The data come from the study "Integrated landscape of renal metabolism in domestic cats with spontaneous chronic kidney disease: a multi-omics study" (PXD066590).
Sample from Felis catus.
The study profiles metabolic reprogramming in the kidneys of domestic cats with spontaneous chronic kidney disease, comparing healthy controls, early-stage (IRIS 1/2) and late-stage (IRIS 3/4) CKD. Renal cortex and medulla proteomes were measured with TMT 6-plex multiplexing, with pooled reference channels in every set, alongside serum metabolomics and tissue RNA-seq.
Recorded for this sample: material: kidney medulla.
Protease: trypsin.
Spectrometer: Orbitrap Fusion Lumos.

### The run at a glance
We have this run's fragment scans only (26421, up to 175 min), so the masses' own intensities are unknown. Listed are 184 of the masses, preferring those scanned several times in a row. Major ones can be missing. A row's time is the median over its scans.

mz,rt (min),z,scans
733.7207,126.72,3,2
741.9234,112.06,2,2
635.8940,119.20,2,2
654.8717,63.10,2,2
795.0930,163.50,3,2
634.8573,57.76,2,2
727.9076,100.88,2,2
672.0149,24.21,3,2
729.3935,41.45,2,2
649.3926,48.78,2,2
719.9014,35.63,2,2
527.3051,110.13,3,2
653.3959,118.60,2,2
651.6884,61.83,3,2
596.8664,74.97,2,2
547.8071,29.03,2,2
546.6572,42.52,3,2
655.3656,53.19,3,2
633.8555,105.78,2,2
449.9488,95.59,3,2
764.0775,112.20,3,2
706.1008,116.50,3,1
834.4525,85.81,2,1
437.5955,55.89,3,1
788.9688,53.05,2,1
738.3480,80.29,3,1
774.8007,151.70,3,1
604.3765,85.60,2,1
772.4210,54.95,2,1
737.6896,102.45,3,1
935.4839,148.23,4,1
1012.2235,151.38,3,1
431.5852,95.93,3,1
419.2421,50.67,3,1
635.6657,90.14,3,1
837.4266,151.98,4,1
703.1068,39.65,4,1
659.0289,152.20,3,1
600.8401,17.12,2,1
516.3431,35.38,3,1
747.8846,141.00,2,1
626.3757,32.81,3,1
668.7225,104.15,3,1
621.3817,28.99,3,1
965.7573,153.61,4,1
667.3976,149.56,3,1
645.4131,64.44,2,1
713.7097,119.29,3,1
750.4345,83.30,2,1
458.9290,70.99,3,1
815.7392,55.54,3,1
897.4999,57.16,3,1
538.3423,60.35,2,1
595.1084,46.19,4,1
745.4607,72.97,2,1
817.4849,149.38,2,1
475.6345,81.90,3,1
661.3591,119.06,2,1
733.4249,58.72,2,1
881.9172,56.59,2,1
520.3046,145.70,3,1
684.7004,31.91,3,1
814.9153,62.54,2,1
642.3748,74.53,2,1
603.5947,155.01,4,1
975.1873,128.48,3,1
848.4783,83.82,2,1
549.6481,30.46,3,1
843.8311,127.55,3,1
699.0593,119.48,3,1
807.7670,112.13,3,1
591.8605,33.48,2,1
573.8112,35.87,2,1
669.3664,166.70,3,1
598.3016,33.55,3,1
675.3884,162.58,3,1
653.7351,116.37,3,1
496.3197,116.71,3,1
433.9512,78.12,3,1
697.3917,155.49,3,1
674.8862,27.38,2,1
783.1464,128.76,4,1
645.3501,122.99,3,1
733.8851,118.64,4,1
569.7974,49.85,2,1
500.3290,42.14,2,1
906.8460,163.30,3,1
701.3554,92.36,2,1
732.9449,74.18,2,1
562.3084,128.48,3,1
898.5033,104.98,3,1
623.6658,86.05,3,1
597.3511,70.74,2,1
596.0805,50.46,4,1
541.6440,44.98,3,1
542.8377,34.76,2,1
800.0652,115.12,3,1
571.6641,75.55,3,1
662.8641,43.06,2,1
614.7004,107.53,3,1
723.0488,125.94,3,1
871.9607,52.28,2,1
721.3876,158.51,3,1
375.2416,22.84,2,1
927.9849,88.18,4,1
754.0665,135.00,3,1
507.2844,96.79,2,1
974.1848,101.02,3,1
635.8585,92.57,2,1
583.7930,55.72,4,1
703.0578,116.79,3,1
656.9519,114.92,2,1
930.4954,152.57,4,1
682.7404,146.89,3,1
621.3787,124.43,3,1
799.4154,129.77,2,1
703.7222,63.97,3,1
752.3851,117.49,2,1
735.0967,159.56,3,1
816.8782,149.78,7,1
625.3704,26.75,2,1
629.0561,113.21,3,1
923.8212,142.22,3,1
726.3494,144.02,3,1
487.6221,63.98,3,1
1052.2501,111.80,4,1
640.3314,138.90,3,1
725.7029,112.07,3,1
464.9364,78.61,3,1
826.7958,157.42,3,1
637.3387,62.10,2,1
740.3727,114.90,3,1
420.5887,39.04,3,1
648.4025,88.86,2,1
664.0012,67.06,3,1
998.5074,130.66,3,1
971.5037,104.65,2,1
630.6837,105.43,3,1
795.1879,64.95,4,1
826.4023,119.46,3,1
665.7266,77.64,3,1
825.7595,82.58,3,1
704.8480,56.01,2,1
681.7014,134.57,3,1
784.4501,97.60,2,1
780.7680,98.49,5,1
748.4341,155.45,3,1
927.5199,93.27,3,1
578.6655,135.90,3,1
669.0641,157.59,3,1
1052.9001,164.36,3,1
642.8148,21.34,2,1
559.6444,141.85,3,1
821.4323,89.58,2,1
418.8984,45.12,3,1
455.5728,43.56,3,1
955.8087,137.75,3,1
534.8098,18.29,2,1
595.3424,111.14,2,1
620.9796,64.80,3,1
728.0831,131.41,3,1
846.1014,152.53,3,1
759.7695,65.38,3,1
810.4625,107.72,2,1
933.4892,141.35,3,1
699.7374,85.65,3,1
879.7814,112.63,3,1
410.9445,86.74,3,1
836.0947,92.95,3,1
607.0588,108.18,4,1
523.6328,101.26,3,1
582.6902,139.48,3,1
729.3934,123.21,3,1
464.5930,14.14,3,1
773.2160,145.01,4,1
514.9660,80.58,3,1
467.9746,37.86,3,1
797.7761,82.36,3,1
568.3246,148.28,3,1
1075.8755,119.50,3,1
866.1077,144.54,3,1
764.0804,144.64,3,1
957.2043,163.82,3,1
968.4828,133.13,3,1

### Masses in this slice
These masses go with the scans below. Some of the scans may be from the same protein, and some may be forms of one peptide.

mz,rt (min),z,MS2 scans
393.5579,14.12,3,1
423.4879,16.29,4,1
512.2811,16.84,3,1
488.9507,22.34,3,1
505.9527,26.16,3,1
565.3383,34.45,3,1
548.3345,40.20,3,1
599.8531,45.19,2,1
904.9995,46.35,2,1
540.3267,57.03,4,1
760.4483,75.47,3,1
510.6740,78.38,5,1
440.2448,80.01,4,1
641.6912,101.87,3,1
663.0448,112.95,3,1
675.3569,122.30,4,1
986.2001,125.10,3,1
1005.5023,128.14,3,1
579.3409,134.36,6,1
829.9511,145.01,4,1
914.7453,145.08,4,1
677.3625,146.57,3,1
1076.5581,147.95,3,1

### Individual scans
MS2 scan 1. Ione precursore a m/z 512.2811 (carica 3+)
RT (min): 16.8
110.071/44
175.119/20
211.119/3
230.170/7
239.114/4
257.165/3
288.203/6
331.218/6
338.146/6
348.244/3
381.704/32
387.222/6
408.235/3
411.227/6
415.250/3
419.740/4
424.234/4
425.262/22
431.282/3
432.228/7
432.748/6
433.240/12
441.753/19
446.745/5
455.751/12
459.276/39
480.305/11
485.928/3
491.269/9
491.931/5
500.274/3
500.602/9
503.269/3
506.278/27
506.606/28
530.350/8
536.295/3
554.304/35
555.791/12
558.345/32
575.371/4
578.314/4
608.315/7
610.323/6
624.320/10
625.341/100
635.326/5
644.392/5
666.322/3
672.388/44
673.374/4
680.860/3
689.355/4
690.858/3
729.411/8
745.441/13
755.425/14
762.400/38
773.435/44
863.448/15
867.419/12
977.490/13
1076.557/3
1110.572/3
Best match: [TMT6plex]-TQVNTHAEHLR
Estimated confidence: 0.99
Other candidates: none found
Protein: Apolipoprotein A-IV (APOA4, M3W955)
Fragment annotation: H immonium (110.071), y1 (175.119), internal TH-CO (211.119), whole tag (230.170), internal TH (239.114), y2 (288.203), b1 (331.218), internal HAE (338.146), y6++ (381.704), y3-NH3 (408.235), y3 (425.262), a2 (431.282), y7++ (432.228), b6-H2O++ (446.745), b6++ (455.751), b2 (459.276), b7++ (491.269), parent-H2O+++ (506.278), parent-NH3+++ (506.606), a3 (530.350), y4-H2O (536.295), y4 (554.304), b8++ (555.791), b3 (558.345), y5-NH3 (608.315), b9++ (624.320), y5 (625.341), a4 (644.392), b4 (672.388), b10++ (680.860), a5 (745.441), b5-H2O (755.425), y6 (762.400), b5 (773.435), y7 (863.448), y8 (977.490), y9 (1076.557), b8 (1110.572)

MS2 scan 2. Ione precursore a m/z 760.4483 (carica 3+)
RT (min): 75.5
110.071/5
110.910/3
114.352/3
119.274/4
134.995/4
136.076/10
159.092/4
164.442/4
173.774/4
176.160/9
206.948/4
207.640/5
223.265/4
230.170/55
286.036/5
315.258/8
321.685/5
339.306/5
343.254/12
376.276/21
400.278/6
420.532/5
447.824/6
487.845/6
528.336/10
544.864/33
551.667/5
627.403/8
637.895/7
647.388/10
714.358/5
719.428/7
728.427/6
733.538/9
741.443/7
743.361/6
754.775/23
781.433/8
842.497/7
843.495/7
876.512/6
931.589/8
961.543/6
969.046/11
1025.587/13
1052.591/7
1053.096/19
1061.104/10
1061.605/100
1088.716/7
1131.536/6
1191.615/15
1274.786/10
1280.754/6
Best match: [TMT6plex]-LGQVNTYADNLQK[TMT6plex]K[TMT6plex]
Estimated confidence: 0.99
Other candidates: none found
Protein: Apolipoprotein A-IV (APOA4, M3W955)
Fragment annotation: Y immonium (136.076), whole tag (230.170), a1 (315.258), b1 (343.254), y1 (376.276), b2 (400.278), y4++ (487.845), b3 (528.336), y5++ (544.864), b4 (627.403), y7++ (637.895), y8++ (719.428), y2 (733.538), b5 (741.443), parent-NH3+++ (754.775), b6 (842.497), y11++ (876.512), y13++ (969.046), y5 (1088.716), b9 (1191.615), y7 (1274.786)

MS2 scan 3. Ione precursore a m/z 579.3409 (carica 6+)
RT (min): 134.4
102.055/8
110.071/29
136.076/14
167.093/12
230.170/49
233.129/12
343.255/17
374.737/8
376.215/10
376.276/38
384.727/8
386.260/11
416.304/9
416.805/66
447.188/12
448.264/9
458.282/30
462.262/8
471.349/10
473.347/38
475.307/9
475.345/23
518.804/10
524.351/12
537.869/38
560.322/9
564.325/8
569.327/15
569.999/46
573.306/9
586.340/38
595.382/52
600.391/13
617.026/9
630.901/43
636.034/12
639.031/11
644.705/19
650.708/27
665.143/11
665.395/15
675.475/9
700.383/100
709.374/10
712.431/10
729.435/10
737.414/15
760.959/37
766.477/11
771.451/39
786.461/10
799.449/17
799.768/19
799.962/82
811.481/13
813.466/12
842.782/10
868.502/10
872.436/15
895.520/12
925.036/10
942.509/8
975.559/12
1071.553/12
Best match: [TMT6plex]-IDQNIEELK[TMT6plex]GHLTPYADELK[TMT6plex]VK[TMT6plex] picked at isotope +1
Estimated confidence: 0.99
Other candidates: none found
Protein: Apolipoprotein A-IV (APOA4, M3W955)
Fragment annotation: E immonium (102.055), H immonium (110.071), Y immonium (136.076), whole tag (230.170), b1 (343.255), y1 (376.276), y3++ (416.805), internal PYAD (447.188), b2 (458.282), internal LK[TMT6plex] (471.349), y4++ (473.347), y2 (475.345), y5++ (537.869), b3 (586.340), y6++ (595.382), internal ELK[TMT6plex] (600.391), b12+++ (617.026), y7++ (630.901), b13+++ (650.708), b4 (700.383), y8++ (712.431), internal EELK[TMT6plex] (729.435), b15+++ (737.414), y9++ (760.959), b9++ (771.451), b10++ (799.962), y10++ (811.481), b5 (813.466), b12++ (925.036), b6 (942.509), b13++ (975.559), b7 (1071.553)

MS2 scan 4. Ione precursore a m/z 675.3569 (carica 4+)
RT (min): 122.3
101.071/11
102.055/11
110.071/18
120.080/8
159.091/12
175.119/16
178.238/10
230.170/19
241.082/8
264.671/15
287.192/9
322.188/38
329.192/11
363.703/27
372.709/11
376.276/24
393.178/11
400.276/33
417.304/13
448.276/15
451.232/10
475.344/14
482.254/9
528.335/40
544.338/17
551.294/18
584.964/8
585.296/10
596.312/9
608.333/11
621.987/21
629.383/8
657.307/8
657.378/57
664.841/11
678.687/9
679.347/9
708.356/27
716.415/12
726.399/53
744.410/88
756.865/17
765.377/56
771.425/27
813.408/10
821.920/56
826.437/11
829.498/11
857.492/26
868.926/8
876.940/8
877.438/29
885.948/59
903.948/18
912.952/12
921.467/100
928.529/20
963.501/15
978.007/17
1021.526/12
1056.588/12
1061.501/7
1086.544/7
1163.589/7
Best match: [TMT6plex]-GLQESLAQLNSHLDRQVEEFR
Estimated confidence: 0.99
Other candidates: none found
Protein: Apolipoprotein A-IV (APOA4, M3W955)
Fragment annotation: Q immonium (101.071), E immonium (102.055), H immonium (110.071), F immonium (120.080), y1 (175.119), whole tag (230.170), b1 (287.192), y2 (322.188), b2 (400.276), y3 (451.232), y7++ (482.254), b3 (528.335), y9++ (596.312), a4 (629.383), b4 (657.378), y10++ (664.841), y5 (679.347), y11++ (708.356), a5 (716.415), b5-H2O (726.399), b5 (744.410), y12-NH3++ (756.865), y12++ (765.377), y13-NH3++ (813.408), y13++ (821.920), a6 (829.498), b6 (857.492), y14-H2O++ (876.940), y14-NH3++ (877.438), y14++ (885.948), y15-NH3++ (912.952), y15++ (921.467), b7 (928.529), y7 (963.501), y16++ (978.007), y17++ (1021.526), b8 (1056.588), y8-NH3 (1061.501)

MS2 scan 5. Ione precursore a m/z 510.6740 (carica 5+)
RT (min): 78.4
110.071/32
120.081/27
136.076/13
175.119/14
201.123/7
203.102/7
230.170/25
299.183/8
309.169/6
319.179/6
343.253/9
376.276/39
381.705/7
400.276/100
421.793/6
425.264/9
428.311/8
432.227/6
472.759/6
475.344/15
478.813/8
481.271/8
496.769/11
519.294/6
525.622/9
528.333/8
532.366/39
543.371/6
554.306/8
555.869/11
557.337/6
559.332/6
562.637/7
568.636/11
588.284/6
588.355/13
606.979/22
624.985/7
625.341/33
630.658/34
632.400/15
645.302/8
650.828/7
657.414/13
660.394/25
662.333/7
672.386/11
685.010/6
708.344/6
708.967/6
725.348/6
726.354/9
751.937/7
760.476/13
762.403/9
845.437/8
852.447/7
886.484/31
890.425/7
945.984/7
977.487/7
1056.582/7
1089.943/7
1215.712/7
Relative to scan 1, the neutral mass is about 1014.51 Da heavier. Shared peaks include that scan's y1, y3, y4, y5, y6, y6++, y7++ and y8.
Best match: [TMT6plex]-LGPYADELRTQVNTHAEHLR
Estimated confidence: 0.99
Other candidates: none found
Protein: Apolipoprotein A-IV (APOA4, M3W955)
Fragment annotation: H immonium (110.071), Y immonium (136.076), y1 (175.119), whole tag (230.170), b1 (343.253), y6++ (381.705), b2 (400.276), y3 (425.264), y7++ (432.227), y13+++ (525.622), y4 (554.306), y14+++ (568.636), y15+++ (606.979), y5 (625.341), y16+++ (630.658), a4 (632.400), b4 (660.394), y17+++ (685.010), y6 (762.403), y7-H2O (845.437), y14++ (852.447), y8 (977.487)

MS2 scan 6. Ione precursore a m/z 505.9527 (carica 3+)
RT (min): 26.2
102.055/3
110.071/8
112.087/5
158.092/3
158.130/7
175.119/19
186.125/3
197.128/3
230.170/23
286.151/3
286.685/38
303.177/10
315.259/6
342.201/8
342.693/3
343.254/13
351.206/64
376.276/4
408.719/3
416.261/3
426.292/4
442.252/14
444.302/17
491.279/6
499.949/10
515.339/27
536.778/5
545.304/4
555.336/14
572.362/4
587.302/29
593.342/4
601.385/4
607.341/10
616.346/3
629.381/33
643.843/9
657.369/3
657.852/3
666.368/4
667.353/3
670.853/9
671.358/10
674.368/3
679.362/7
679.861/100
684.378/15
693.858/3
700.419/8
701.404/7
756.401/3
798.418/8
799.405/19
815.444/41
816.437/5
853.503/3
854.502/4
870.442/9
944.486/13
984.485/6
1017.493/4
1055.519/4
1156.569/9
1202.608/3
Best match: [TMT6plex]-ITANADELRQR
Estimated confidence: 0.99
Other candidates: none found
Protein: Apolipoprotein A-IV (APOA4, M3W955)
Fragment annotation: E immonium (102.055), R-NH3 immonium (112.087), y1-NH3 (158.092), y1 (175.119), whole tag (230.170), y2-NH3 (286.151), y4++ (286.685), y2 (303.177), a1 (315.259), y5-H2O++ (342.201), y5-NH3++ (342.693), b1 (343.254), y5++ (351.206), y6++ (408.719), b2-H2O (426.292), y3-NH3 (442.252), b2 (444.302), parent-H2O+++ (499.949), b3 (515.339), y9++ (536.778), y4-NH3 (555.336), y4 (572.362), y10++ (587.302), a4 (601.385), b9++ (607.341), b4 (629.381), y5-NH3 (684.378), b5 (700.419), y5 (701.404), b6-NH3 (798.418), y6-NH3 (799.405), b6 (815.444), y6 (816.437), y7-NH3 (870.442), b7 (944.486), y8-NH3 (984.485), y9-NH3 (1055.519), y10-NH3 (1156.569)

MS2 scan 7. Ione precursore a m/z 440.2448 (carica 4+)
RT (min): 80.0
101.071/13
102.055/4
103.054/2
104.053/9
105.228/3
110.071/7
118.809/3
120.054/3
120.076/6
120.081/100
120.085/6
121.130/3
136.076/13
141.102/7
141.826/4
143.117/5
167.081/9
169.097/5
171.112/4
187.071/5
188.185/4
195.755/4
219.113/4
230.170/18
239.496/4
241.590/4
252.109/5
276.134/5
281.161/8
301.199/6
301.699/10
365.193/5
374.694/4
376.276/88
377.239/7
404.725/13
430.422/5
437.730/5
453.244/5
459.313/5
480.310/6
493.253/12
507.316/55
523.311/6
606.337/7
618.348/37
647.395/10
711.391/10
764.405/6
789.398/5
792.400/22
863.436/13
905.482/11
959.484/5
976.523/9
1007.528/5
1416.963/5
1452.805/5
Best match: LNHQLEGLAFQMK[TMT6plex]
Estimated confidence: 0.99
Other candidates: none found
Protein: Apolipoprotein A-IV (APOA4, M3W955)
Fragment annotation: Q immonium (101.071), E immonium (102.055), M immonium (104.053), H immonium (110.071), F immonium (120.081), internal GL-CO (143.117), internal GL (171.112), internal EG (187.071), internal AF (219.113), whole tag (230.170), internal NH (252.109), internal FQ (276.134), b3 (365.193), y1 (376.276), b8++ (453.244), b4 (493.253), y2 (507.316), b5 (606.337), y3-NH3 (618.348), a7 (764.405), b7 (792.400), b8 (905.482), b9 (976.523)

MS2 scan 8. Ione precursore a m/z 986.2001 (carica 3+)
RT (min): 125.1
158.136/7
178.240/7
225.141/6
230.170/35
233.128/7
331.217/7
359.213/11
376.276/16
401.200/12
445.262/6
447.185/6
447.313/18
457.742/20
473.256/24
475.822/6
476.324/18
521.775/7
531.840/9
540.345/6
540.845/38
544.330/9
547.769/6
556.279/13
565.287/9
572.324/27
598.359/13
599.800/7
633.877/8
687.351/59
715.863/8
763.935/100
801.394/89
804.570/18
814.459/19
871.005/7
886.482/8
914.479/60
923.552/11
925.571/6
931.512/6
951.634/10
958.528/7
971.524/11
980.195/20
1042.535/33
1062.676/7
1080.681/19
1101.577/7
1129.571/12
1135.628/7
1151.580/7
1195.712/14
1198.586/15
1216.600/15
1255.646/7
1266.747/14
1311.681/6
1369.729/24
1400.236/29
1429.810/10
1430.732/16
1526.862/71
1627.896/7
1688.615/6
Best match: [TMT6plex]-ENVDNLQSSLTPYADEFK[TMT6plex]AK[TMT6plex]
Estimated confidence: 0.99
Other candidates: none found
Protein: Apolipoprotein A-IV (APOA4, M3W955)
Fragment annotation: whole tag (230.170), a1 (331.217), b1 (359.213), y1 (376.276), a2 (445.262), internal PYAD (447.185), y2 (447.313), b2 (473.256), y4++ (476.324), y5-H2O++ (531.840), y5++ (540.845), a3 (544.330), b3 (572.324), y6++ (598.359), y7++ (633.877), b4 (687.351), y9++ (763.935), b5 (801.394), y3 (804.570), y10++ (814.459), y11++ (871.005), a6 (886.482), b6 (914.479), y4 (951.634), parent-H2O+++ (980.195), b7 (1042.535), y5-H2O (1062.676), y5 (1080.681), a8 (1101.577), b8 (1129.571), y16++ (1135.628), y6 (1195.712), b9-H2O (1198.586), b9 (1216.600), b18++ (1255.646), y7 (1266.747), b10-H2O (1311.681), y8 (1429.810), b11 (1430.732), y9 (1526.862), y10 (1627.896)

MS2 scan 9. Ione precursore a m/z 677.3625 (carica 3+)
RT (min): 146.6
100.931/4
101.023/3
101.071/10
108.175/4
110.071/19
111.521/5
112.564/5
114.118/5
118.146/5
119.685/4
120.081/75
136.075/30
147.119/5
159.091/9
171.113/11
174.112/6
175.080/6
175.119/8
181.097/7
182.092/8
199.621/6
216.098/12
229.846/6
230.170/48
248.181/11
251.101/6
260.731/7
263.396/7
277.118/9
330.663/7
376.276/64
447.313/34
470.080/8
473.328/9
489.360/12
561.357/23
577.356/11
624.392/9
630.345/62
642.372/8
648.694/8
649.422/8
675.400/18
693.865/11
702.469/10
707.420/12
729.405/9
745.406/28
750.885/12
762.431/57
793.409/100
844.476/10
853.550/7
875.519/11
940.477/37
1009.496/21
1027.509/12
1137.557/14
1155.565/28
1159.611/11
Best match: [TMT6plex]-VWDYFSQLSNNAK[TMT6plex]
Estimated confidence: 0.99
Other candidates: none found
Protein: Apolipoprotein A-IV (APOA4, M3W955)
Fragment annotation: Q immonium (101.071), F immonium (120.081), Y immonium (136.075), W immonium (159.091), internal SQ (216.098), whole tag (230.170), y1 (376.276), y2 (447.313), y3 (561.357), b3 (630.345), y4 (675.400), y5-NH3 (745.406), y5 (762.431), b4 (793.409), y6 (875.519), b5 (940.477), b6-H2O (1009.496), b6 (1027.509), b7-H2O (1137.557), b7 (1155.565)

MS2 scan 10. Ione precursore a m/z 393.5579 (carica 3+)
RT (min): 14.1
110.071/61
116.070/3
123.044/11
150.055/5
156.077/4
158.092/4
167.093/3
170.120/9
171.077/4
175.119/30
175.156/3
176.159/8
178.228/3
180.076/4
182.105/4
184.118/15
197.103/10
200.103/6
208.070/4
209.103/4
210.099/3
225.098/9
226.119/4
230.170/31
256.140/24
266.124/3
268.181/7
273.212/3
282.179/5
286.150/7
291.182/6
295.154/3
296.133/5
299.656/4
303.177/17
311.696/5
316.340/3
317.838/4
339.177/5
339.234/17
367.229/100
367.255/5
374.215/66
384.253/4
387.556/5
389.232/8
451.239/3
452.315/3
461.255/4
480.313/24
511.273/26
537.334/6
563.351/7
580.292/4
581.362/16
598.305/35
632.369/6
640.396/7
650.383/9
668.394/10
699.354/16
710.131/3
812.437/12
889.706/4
Best match: [TMT6plex]-HLTSHAQR
Estimated confidence: 0.99
Other candidates: none found
Protein: Apolipoprotein A-IV (APOA4, M3W955)
Fragment annotation: H immonium (110.071), y1-NH3 (158.092), y1 (175.119), b1++ (184.118), internal SH-CO (197.103), internal AQ (200.103), internal HA (209.103), internal SH (225.098), whole tag (230.170), y4++ (256.140), b3-H2O++ (282.179), y2-NH3 (286.150), b3++ (291.182), internal SHA (296.133), y5++ (299.656), y2 (303.177), a1 (339.234), b1 (367.229), y3 (374.215), parent-H2O+++ (387.556), a2 (452.315), b2 (480.313), y4 (511.273), b3-H2O (563.351), y5-H2O (580.292), b3 (581.362), y5 (598.305), a4 (640.396), b4-H2O (650.383), b4 (668.394), y6 (699.354), y7 (812.437)

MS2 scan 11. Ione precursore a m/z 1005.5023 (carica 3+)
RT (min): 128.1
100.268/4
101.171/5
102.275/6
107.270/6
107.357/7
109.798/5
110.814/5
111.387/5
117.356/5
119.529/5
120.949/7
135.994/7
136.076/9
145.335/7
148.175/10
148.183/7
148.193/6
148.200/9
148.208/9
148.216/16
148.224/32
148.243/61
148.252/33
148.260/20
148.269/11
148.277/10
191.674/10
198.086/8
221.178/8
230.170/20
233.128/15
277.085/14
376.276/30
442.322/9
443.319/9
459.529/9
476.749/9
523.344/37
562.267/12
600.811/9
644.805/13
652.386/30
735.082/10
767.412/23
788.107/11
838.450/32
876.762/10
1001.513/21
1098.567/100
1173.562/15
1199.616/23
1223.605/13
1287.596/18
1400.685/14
Best match: M[Oxidation]EAVLRENVDNLQSSLTPYADEFK[TMT6plex]
Estimated confidence: 0.99
Other candidates: none found
Protein: Apolipoprotein A-IV (APOA4, M3W955)
Fragment annotation: Y immonium (136.076), whole tag (230.170), b2 (277.085), y1 (376.276), y2 (523.344), y3 (652.386), y4 (767.412), y5 (838.450), y6 (1001.513), y7 (1098.567), b10 (1173.562), y8 (1199.616), b11-CH4SO (1223.605), b11 (1287.596), b12 (1400.685)

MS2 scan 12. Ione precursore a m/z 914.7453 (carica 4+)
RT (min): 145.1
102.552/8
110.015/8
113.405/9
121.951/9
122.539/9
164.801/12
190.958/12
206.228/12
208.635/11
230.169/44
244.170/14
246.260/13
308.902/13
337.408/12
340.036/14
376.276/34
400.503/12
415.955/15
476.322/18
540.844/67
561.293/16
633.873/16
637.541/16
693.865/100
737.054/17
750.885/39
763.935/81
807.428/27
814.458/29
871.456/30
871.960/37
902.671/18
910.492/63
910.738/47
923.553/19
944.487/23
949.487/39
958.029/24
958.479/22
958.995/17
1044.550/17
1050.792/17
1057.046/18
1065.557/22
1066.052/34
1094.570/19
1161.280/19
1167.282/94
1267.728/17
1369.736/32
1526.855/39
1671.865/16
Compared with scan 8, the neutral mass is about 699.37 Da heavier. Recurring here: scan 8's y1, y4++, y5++, y7++, y9, y9++ and y10++.
Best match: [TMT6plex]-MEAVLRENVDNLQSSLTPYADEFK[TMT6plex]AK[TMT6plex]
Estimated confidence: 0.90
Other candidates: none found
Protein: Apolipoprotein A-IV (APOA4, M3W955)
Fragment annotation: whole tag (230.169), y1 (376.276), y4++ (476.322), y5++ (540.844), b3 (561.293), y7++ (633.873), b10++ (693.865), b11++ (750.885), y9++ (763.935), b12++ (807.428), y10++ (814.458), b13++ (871.456), b13++ 13C (871.960), parent-NH3++++ (910.492), parent-NH3++++ 13C (910.738), b15-H2O++ (949.487), y13++ (958.029), b15++ (958.479), b17-NH3++ (1057.046), b17++ (1065.557), b17++ 13C (1066.052), y9 (1526.855)

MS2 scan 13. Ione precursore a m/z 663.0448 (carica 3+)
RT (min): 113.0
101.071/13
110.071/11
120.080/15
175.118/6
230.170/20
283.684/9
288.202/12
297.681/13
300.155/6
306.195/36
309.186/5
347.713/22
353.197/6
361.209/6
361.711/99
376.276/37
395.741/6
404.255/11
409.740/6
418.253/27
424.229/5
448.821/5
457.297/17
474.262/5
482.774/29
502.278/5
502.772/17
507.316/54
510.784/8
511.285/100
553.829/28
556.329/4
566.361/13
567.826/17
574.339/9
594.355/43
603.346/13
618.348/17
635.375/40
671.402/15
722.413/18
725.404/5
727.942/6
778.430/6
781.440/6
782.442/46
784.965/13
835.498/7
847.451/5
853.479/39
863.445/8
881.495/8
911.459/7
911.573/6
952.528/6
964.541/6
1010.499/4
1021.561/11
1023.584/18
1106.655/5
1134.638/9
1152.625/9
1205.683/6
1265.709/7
Relative to scan 7, the neutral mass is about 229.16 Da heavier. Recurring here: scan 7's y1 and y2. Moved by the same mass: scan 7's b3 to 594.355, b4 to 722.413, b5 to 835.498, b7 to 1021.561, b8 to 1134.638.
Best match: [TMT6plex]-LNHQLEGLAFQMK[TMT6plex]
Estimated confidence: 0.99
Other candidates: none found
Protein: Apolipoprotein A-IV (APOA4, M3W955)
Fragment annotation: Q immonium (101.071), H immonium (110.071), F immonium (120.080), whole tag (230.170), b3++ (297.681), internal LEG (300.155), b4-NH3++ (353.197), b4++ (361.711), y1 (376.276), b5-NH3++ (409.740), b5++ (418.253), b2 (457.297), b6-NH3++ (474.262), b6++ (482.774), b7-H2O++ (502.278), b7-NH3++ (502.772), y2 (507.316), b7++ (511.285), a3 (566.361), b8++ (567.826), b3 (594.355), b9++ (603.346), y3-NH3 (618.348), y3 (635.375), b4 (722.413), y4 (782.442), b5 (835.498), y5 (853.479), b6 (964.541), b7 (1021.561), y7 (1023.584), a8 (1106.655), b8 (1134.638), y8 (1152.625), b9 (1205.683), y9 (1265.709)

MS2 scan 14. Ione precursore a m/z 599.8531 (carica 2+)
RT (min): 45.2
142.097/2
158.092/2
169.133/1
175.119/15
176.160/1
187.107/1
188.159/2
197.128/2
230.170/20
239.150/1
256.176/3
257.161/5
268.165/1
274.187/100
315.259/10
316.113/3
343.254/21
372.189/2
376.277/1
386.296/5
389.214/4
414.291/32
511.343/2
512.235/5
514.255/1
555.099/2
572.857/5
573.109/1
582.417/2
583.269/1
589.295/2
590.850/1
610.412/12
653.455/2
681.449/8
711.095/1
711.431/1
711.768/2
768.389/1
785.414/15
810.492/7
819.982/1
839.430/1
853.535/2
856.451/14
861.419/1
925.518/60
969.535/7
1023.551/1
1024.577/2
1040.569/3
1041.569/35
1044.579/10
Best match: [TMT6plex]-LAPVAEDVR
Estimated confidence: 0.99
Other candidates: none found
Protein: Apolipoprotein A-IV (APOA4, M3W955)
Fragment annotation: y1-NH3 (158.092), internal PV-CO (169.133), y1 (175.119), internal PV (197.128), whole tag (230.170), y2-H2O (256.176), y2-NH3 (257.161), internal APV (268.165), y2 (274.187), a1 (315.259), internal AED (316.113), b1 (343.254), y3-NH3 (372.189), a2 (386.296), y3 (389.214), b2 (414.291), b3 (511.343), internal PVAED (512.235), a4 (582.417), y5 (589.295), parent-H2O++ (590.850), b4 (610.412), a5 (653.455), b5 (681.449), y7-NH3 (768.389), y7 (785.414), b6 (810.492), y8-NH3 (839.430), y8 (856.451), b7 (925.518), b8 (1024.577)

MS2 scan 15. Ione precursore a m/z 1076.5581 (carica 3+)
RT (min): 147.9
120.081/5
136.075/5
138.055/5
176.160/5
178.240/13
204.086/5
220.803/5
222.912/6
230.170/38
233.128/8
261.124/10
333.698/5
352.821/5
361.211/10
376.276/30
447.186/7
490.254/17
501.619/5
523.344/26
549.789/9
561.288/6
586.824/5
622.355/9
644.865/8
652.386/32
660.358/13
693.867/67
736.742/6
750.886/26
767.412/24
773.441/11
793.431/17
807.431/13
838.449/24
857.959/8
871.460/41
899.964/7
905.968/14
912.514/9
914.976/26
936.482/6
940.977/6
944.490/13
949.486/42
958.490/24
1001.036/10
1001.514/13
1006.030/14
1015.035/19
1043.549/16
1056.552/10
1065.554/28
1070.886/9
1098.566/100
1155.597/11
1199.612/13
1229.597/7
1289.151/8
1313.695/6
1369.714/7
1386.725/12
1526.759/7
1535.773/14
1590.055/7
Relative to scan 11, the neutral mass is about 213.17 Da heavier. The peaks in common include scan 11's y1, y2, y3, y4, y5, y6, y7 and y8. Moved by the same mass: scan 11's b2 to 490.254, b10 to 1386.725.
Best match: [TMT6plex]-MEAVLRENVDNLQSSLTPYADEFK[TMT6plex]
Estimated confidence: 0.99
Other candidates: none found
Protein: Apolipoprotein A-IV (APOA4, M3W955)
Fragment annotation: F immonium (120.081), Y immonium (136.075), whole tag (230.170), internal PY-CO (233.128), internal PY (261.124), b1 (361.211), y1 (376.276), internal PYAD (447.186), b2 (490.254), y2 (523.344), y7++ (549.789), b3 (561.288), b8++ (586.824), y3 (652.386), b4 (660.358), b10++ (693.867), b11++ (750.886), y4 (767.412), b5 (773.441), b12++ (807.431), y5 (838.449), b13++ (871.460), b14-H2O++ (905.968), b6-NH3 (912.514), b14++ (914.976), b15-H2O++ (949.486), b15++ (958.490), y6 (1001.514), b16-H2O++ (1006.030), b16++ (1015.035), b17-H2O++ (1056.552), b17++ (1065.554), parent-NH3+++ (1070.886), y7 (1098.566), b8-NH3 (1155.597), y8 (1199.612), y22++ (1369.714), b10 (1386.725)

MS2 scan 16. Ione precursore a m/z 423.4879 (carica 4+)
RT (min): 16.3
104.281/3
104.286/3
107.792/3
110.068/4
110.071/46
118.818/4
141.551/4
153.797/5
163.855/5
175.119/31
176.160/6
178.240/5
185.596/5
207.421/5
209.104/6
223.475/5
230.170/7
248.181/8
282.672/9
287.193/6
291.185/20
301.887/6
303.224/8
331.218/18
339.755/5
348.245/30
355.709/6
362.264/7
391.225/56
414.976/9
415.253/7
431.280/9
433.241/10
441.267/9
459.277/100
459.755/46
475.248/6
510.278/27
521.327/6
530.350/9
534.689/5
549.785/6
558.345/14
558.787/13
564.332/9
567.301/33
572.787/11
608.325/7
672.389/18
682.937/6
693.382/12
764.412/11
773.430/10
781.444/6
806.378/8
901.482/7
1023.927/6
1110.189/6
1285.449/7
Relative to scan 1, the neutral mass is about 156.10 Da heavier. Shared peaks include that scan's b1, b2, b3, b4, b5 and y1. Shifted by that mass, divided by the ion's charge: scan 1's y5 to 781.444 (y6 here), y6++ to 459.755 (y7++ here), y7++ to 510.278 (y8++ here).
Best match: [TMT6plex]-TQVNTHAEHLRR
Estimated confidence: 0.99
Other candidates: none found
Protein: Apolipoprotein A-IV (APOA4, M3W955)
Fragment annotation: H immonium (110.071), y1 (175.119), internal HA (209.104), whole tag (230.170), y4-NH3++ (282.672), y4++ (291.185), a1 (303.224), b1 (331.218), y5++ (355.709), y6++ (391.225), a2 (431.280), b2-H2O (441.267), b2 (459.277), y7++ (459.755), y8++ (510.278), a3 (530.350), b3 (558.345), y9-NH3++ (558.787), y4-NH3 (564.332), y9++ (567.301), y10-NH3++ (608.325), b4 (672.389), y5-NH3 (693.382), y6-NH3 (764.412), b5 (773.430), y6 (781.444), y7-NH3 (901.482)

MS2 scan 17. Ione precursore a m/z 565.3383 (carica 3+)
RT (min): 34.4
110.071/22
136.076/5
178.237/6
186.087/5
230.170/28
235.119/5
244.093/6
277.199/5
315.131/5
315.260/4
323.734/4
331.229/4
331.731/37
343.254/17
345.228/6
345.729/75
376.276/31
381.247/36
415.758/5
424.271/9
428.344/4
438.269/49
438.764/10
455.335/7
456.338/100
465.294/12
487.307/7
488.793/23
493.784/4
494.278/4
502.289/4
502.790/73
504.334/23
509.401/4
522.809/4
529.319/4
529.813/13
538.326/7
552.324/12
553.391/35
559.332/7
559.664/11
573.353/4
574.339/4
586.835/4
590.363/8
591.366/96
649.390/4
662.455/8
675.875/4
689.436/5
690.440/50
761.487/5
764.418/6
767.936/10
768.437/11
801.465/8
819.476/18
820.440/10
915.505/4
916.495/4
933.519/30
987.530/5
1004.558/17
Best match: [TMT6plex]-LLPHANEVSQK[TMT6plex]
Estimated confidence: 0.99
Other candidates: none found
Protein: Apolipoprotein A-IV (APOA4, M3W955)
Fragment annotation: H immonium (110.071), internal AN (186.087), whole tag (230.170), internal PH (235.119), internal NE (244.093), internal ANE (315.131), a1 (315.260), b1 (343.254), b4++ (345.729), y1 (376.276), b5++ (381.247), a2 (428.344), b6++ (438.269), b2 (456.338), y2-NH3 (487.307), b7-H2O++ (493.784), b7-NH3++ (494.278), b7++ (502.790), y2 (504.334), b8++ (552.324), b3 (553.391), parent-H2O+++ (559.332), parent-NH3+++ (559.664), y3-H2O (573.353), y3-NH3 (574.339), b9-H2O++ (586.835), y3 (591.366), b5 (761.487), y5-H2O (801.465), y5 (819.476), y6-H2O (915.505), y6-NH3 (916.495), y6 (933.519)

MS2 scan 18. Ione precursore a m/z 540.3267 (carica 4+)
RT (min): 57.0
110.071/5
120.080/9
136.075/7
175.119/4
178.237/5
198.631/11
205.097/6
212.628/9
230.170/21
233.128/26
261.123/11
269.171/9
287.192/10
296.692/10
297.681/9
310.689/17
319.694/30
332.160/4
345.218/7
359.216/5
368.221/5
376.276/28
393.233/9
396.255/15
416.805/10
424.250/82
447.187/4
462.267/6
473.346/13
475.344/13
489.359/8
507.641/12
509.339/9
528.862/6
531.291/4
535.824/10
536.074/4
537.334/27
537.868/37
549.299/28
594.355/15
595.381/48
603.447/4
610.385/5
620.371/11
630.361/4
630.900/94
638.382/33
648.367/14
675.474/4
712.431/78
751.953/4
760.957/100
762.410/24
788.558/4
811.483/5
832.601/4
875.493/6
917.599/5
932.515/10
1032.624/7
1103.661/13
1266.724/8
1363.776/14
Best match: [TMT6plex]-GHLTPYADELK[TMT6plex]VK[TMT6plex]
Estimated confidence: 0.99
Other candidates: none found
Protein: Apolipoprotein A-IV (APOA4, M3W955)
Fragment annotation: H immonium (110.071), Y immonium (136.075), b2++ (212.628), whole tag (230.170), internal PY-CO (233.128), internal PY (261.123), b3++ (269.171), b1 (287.192), b4-H2O++ (310.689), b4++ (319.694), internal PYA (332.160), b5-H2O++ (359.216), b5++ (368.221), y1 (376.276), a2 (396.255), y3++ (416.805), b2 (424.250), internal PYAD (447.187), y4++ (473.346), y2 (475.344), y9+++ (507.641), a3 (509.339), y5-H2O++ (528.862), parent-H2O++++ (535.824), parent-NH3++++ (536.074), b3 (537.334), y5++ (537.868), y6++ (595.381), a4 (610.385), b4-H2O (620.371), y7++ (630.900), b4 (638.382), y8++ (712.431), y9-H2O++ (751.953), y9++ (760.957), y10++ (811.483), y3 (832.601)

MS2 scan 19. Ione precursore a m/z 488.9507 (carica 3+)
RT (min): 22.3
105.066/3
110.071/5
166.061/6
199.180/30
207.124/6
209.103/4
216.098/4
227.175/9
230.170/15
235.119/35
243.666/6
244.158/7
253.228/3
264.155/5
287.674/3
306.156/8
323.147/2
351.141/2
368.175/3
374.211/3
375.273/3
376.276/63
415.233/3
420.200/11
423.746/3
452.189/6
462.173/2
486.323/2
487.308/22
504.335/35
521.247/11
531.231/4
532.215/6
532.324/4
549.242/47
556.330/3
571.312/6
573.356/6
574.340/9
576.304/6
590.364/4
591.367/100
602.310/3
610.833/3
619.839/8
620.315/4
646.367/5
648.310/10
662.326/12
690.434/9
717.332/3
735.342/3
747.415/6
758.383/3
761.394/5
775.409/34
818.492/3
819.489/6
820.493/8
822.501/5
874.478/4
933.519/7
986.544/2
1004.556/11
Relative to scan 17, the neutral mass is about 229.16 Da lighter. Shared peaks include that scan's y1, y2, y3 and y6. Moved by the same mass: that scan's b2 to 227.175, b5 to 532.324.
Best match: LLPHANEVSQK[TMT6plex]
Estimated confidence: 0.99
Other candidates: none found
Protein: Apolipoprotein A-IV (APOA4, M3W955)
Fragment annotation: H immonium (110.071), a2 (199.180), internal PH-CO (207.124), internal HA (209.103), internal SQ (216.098), b2 (227.175), whole tag (230.170), internal PH (235.119), y2-NH3++ (244.158), y3-NH3++ (287.674), internal PHA (306.156), internal HAN (323.147), y1 (376.276), internal PHAN (420.200), internal HANE (452.189), y2-H2O (486.323), y2-NH3 (487.308), y2 (504.335), b5 (532.324), internal PHANE (549.242), y8++ (571.312), y3-H2O (573.356), y3-NH3 (574.340), y3 (591.367), y9-H2O++ (610.833), y9++ (619.839), b6 (646.367), internal PHANEV (648.310), y4 (690.434), a7 (747.415), b7-NH3 (758.383), b7 (775.409), b8 (874.478), y6 (933.519), y7-H2O (986.544), y7 (1004.556)

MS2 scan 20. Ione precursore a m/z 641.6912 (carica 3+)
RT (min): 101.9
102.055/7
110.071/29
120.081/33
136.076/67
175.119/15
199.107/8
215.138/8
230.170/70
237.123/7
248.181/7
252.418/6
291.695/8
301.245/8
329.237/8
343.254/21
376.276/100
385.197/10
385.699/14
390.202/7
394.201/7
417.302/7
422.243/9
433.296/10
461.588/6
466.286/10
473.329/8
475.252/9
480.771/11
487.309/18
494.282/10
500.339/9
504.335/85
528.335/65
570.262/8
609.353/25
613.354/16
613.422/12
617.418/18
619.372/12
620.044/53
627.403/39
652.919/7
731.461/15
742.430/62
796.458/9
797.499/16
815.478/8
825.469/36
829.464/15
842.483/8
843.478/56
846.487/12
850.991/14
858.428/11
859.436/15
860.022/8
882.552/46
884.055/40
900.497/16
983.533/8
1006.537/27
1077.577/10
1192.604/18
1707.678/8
Relative to scan 2, this peptide measures about 356.27 Da lighter. The peaks in common include scan 2's b1, b3, b4 and y1.
Best match: [TMT6plex]-LGQVN[Deamidated]TYADNLQK[TMT6plex]
Estimated confidence: 0.99
Other candidates: none found
Protein: Apolipoprotein A-IV (APOA4, M3W955)
Fragment annotation: Y immonium (136.076), whole tag (230.170), b1 (343.254), y1 (376.276), y2-NH3 (487.309), a3 (500.339), y2 (504.335), b3 (528.335), y3 (617.418), b4 (627.403), y4 (731.461), b5 (742.430), a6 (815.478), b6-H2O (825.469), y5-NH3 (829.464), b6 (843.478), y5 (846.487), y6-NH3 (900.497), b7 (1006.537), b8 (1077.577), b9 (1192.604)

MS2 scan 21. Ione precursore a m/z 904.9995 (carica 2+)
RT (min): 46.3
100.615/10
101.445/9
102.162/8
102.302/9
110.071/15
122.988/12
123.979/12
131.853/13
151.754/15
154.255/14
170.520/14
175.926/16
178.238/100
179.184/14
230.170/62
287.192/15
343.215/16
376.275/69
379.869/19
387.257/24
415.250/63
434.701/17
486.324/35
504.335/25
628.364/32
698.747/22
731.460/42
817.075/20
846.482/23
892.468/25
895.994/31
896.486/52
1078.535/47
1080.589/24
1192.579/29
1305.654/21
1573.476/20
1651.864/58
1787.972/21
Relative to scan 20, this peptide measures about 114.07 Da lighter. Recurring here: scan 20's y1, y2, y4 and y5. Moved by the same mass: that scan's b5 to 628.364 (b4 here), b7 to 892.468 (b6 here), b9 to 1078.535 (b8 here).
Best match: [TMT6plex]-GQVNTYADNLQK[TMT6plex]
Estimated confidence: 0.99
Other candidates: none found
Protein: Apolipoprotein A-IV (APOA4, M3W955)
Fragment annotation: whole tag (230.170), b1 (287.192), y1 (376.275), a2 (387.257), b2 (415.250), a3 (486.324), y2 (504.335), b4 (628.364), y4 (731.460), y5 (846.482), b6 (892.468), parent-H2O++ (895.994), parent-NH3++ (896.486), b8 (1078.535), y7 (1080.589), b9 (1192.579), b10 (1305.654)

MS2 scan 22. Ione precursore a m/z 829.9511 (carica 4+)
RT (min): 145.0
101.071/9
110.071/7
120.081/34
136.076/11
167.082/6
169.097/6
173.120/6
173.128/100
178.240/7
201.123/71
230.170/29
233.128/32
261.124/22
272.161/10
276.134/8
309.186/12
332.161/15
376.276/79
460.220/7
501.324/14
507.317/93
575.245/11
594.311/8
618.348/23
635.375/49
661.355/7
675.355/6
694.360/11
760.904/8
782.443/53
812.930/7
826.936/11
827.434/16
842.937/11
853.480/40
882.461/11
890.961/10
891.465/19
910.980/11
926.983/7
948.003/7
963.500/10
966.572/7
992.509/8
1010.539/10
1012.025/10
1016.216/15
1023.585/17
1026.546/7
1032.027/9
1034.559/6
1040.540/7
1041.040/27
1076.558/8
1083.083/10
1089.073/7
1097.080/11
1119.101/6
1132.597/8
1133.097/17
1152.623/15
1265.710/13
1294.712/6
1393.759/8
Compared with scan 13, the neutral mass is about 1329.66 Da heavier. Shared peaks include scan 13's y1, y2, y3, y4, y5, y7, y8 and y9. Moved by the same mass, divided by the ion's charge: that scan's b4++ to 1026.546 (b16++ here), b5++ to 1083.083 (b17++ here).
Best match: SLAPYAQDVQEK[TMT6plex]LNHQLEGLAFQMK[TMT6plex]
Estimated confidence: 0.99
Other candidates: none found
Protein: Apolipoprotein A-IV (APOA4, M3W955)
Fragment annotation: Q immonium (101.071), H immonium (110.071), F immonium (120.081), Y immonium (136.076), internal AP (169.097), a2 (173.128), b2 (201.123), whole tag (230.170), internal PY-CO (233.128), internal PY (261.124), b3 (272.161), internal FQ (276.134), internal APY (332.161), y1 (376.276), internal PYAQ (460.220), y2 (507.317), internal PYAQD (575.245), y3-NH3 (618.348), y3 (635.375), y4 (782.443), y5 (853.480), y6 (966.572), y7 (1023.585), b16++ (1026.546), b17++ (1083.083), y8 (1152.623), y9 (1265.710), y10 (1393.759)

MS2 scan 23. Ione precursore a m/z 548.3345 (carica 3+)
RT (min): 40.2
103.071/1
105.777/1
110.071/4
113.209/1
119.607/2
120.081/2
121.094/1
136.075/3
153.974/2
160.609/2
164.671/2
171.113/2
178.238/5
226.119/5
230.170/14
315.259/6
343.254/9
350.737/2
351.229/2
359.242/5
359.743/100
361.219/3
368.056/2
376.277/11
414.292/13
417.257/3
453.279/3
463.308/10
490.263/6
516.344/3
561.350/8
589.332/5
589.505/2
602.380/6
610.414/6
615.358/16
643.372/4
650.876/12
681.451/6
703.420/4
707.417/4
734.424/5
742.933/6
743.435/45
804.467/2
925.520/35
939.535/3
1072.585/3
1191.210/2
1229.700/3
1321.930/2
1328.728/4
Compared with scan 14, the neutral mass is about 444.29 Da heavier. The peaks in common include that scan's b1, b2, b4, b5 and b7. Moved by the same mass: that scan's y7 to 1229.700 (y9 here).
Best match: [TMT6plex]-LAPVAEDVRSK[TMT6plex]
Estimated confidence: 0.99
Other candidates: none found
Protein: Apolipoprotein A-IV (APOA4, M3W955)
Fragment annotation: internal VA (171.113), whole tag (230.170), a1 (315.259), b1 (343.254), y4-H2O++ (350.737), y4-NH3++ (351.229), y4++ (359.743), y1 (376.277), b2 (414.292), y5++ (417.257), y2 (463.308), y3-NH3 (602.380), b4 (610.414), y9++ (615.358), y10++ (650.876), b5 (681.451), b7 (925.520), y9 (1229.700)

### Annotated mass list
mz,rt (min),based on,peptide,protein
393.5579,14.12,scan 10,[TMT6plex]-HLTSHAQR,APOA4
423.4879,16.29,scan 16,[TMT6plex]-TQVNTHAEHLRR,APOA4
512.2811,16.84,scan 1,[TMT6plex]-TQVNTHAEHLR,APOA4
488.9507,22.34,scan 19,LLPHANEVSQK[TMT6plex],APOA4
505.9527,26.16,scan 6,[TMT6plex]-ITANADELRQR,APOA4
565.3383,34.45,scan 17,[TMT6plex]-LLPHANEVSQK[TMT6plex],APOA4
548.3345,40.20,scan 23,[TMT6plex]-LAPVAEDVRSK[TMT6plex],APOA4
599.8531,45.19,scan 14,[TMT6plex]-LAPVAEDVR,APOA4
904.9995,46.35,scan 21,[TMT6plex]-GQVNTYADNLQK[TMT6plex],APOA4
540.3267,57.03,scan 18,[TMT6plex]-GHLTPYADELK[TMT6plex]VK[TMT6plex],APOA4
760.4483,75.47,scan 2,[TMT6plex]-LGQVNTYADNLQK[TMT6plex]K[TMT6plex],APOA4
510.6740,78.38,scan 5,[TMT6plex]-LGPYADELRTQVNTHAEHLR,APOA4
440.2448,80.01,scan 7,LNHQLEGLAFQMK[TMT6plex],APOA4
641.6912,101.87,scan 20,[TMT6plex]-LGQVN[Deamidated]TYADNLQK[TMT6plex],APOA4
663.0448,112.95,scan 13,[TMT6plex]-LNHQLEGLAFQMK[TMT6plex],APOA4
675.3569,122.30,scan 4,[TMT6plex]-GLQESLAQLNSHLDRQVEEFR,APOA4
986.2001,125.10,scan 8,[TMT6plex]-ENVDNLQSSLTPYADEFK[TMT6plex]AK[TMT6plex],APOA4
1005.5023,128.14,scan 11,M[Oxidation]EAVLRENVDNLQSSLTPYADEFK[TMT6plex],APOA4
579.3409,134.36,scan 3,[TMT6plex]-IDQNIEELK[TMT6plex]GHLTPYADELK[TMT6plex]VK[TMT6plex] picked at isotope +1,APOA4
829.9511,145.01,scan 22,SLAPYAQDVQEK[TMT6plex]LNHQLEGLAFQMK[TMT6plex],APOA4
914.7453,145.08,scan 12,[TMT6plex]-MEAVLRENVDNLQSSLTPYADEFK[TMT6plex]AK[TMT6plex],APOA4
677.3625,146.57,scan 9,[TMT6plex]-VWDYFSQLSNNAK[TMT6plex],APOA4
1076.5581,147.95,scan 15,[TMT6plex]-MEAVLRENVDNLQSSLTPYADEFK[TMT6plex],APOA4

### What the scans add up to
- Scans 1, 2, 3, 4, 5, 6, 7, 8, 9, 10, 11, 12, 13, 14, 15, 16, 17, 18, 19, 20, 21, 22 and 23: 20 peptides of Apolipoprotein A-IV (APOA4, M3W955). These scans cover residues 31-43, 66-79, 113-123, 135-211, 222-246, 256-277 and 284-304 of its 382 residues.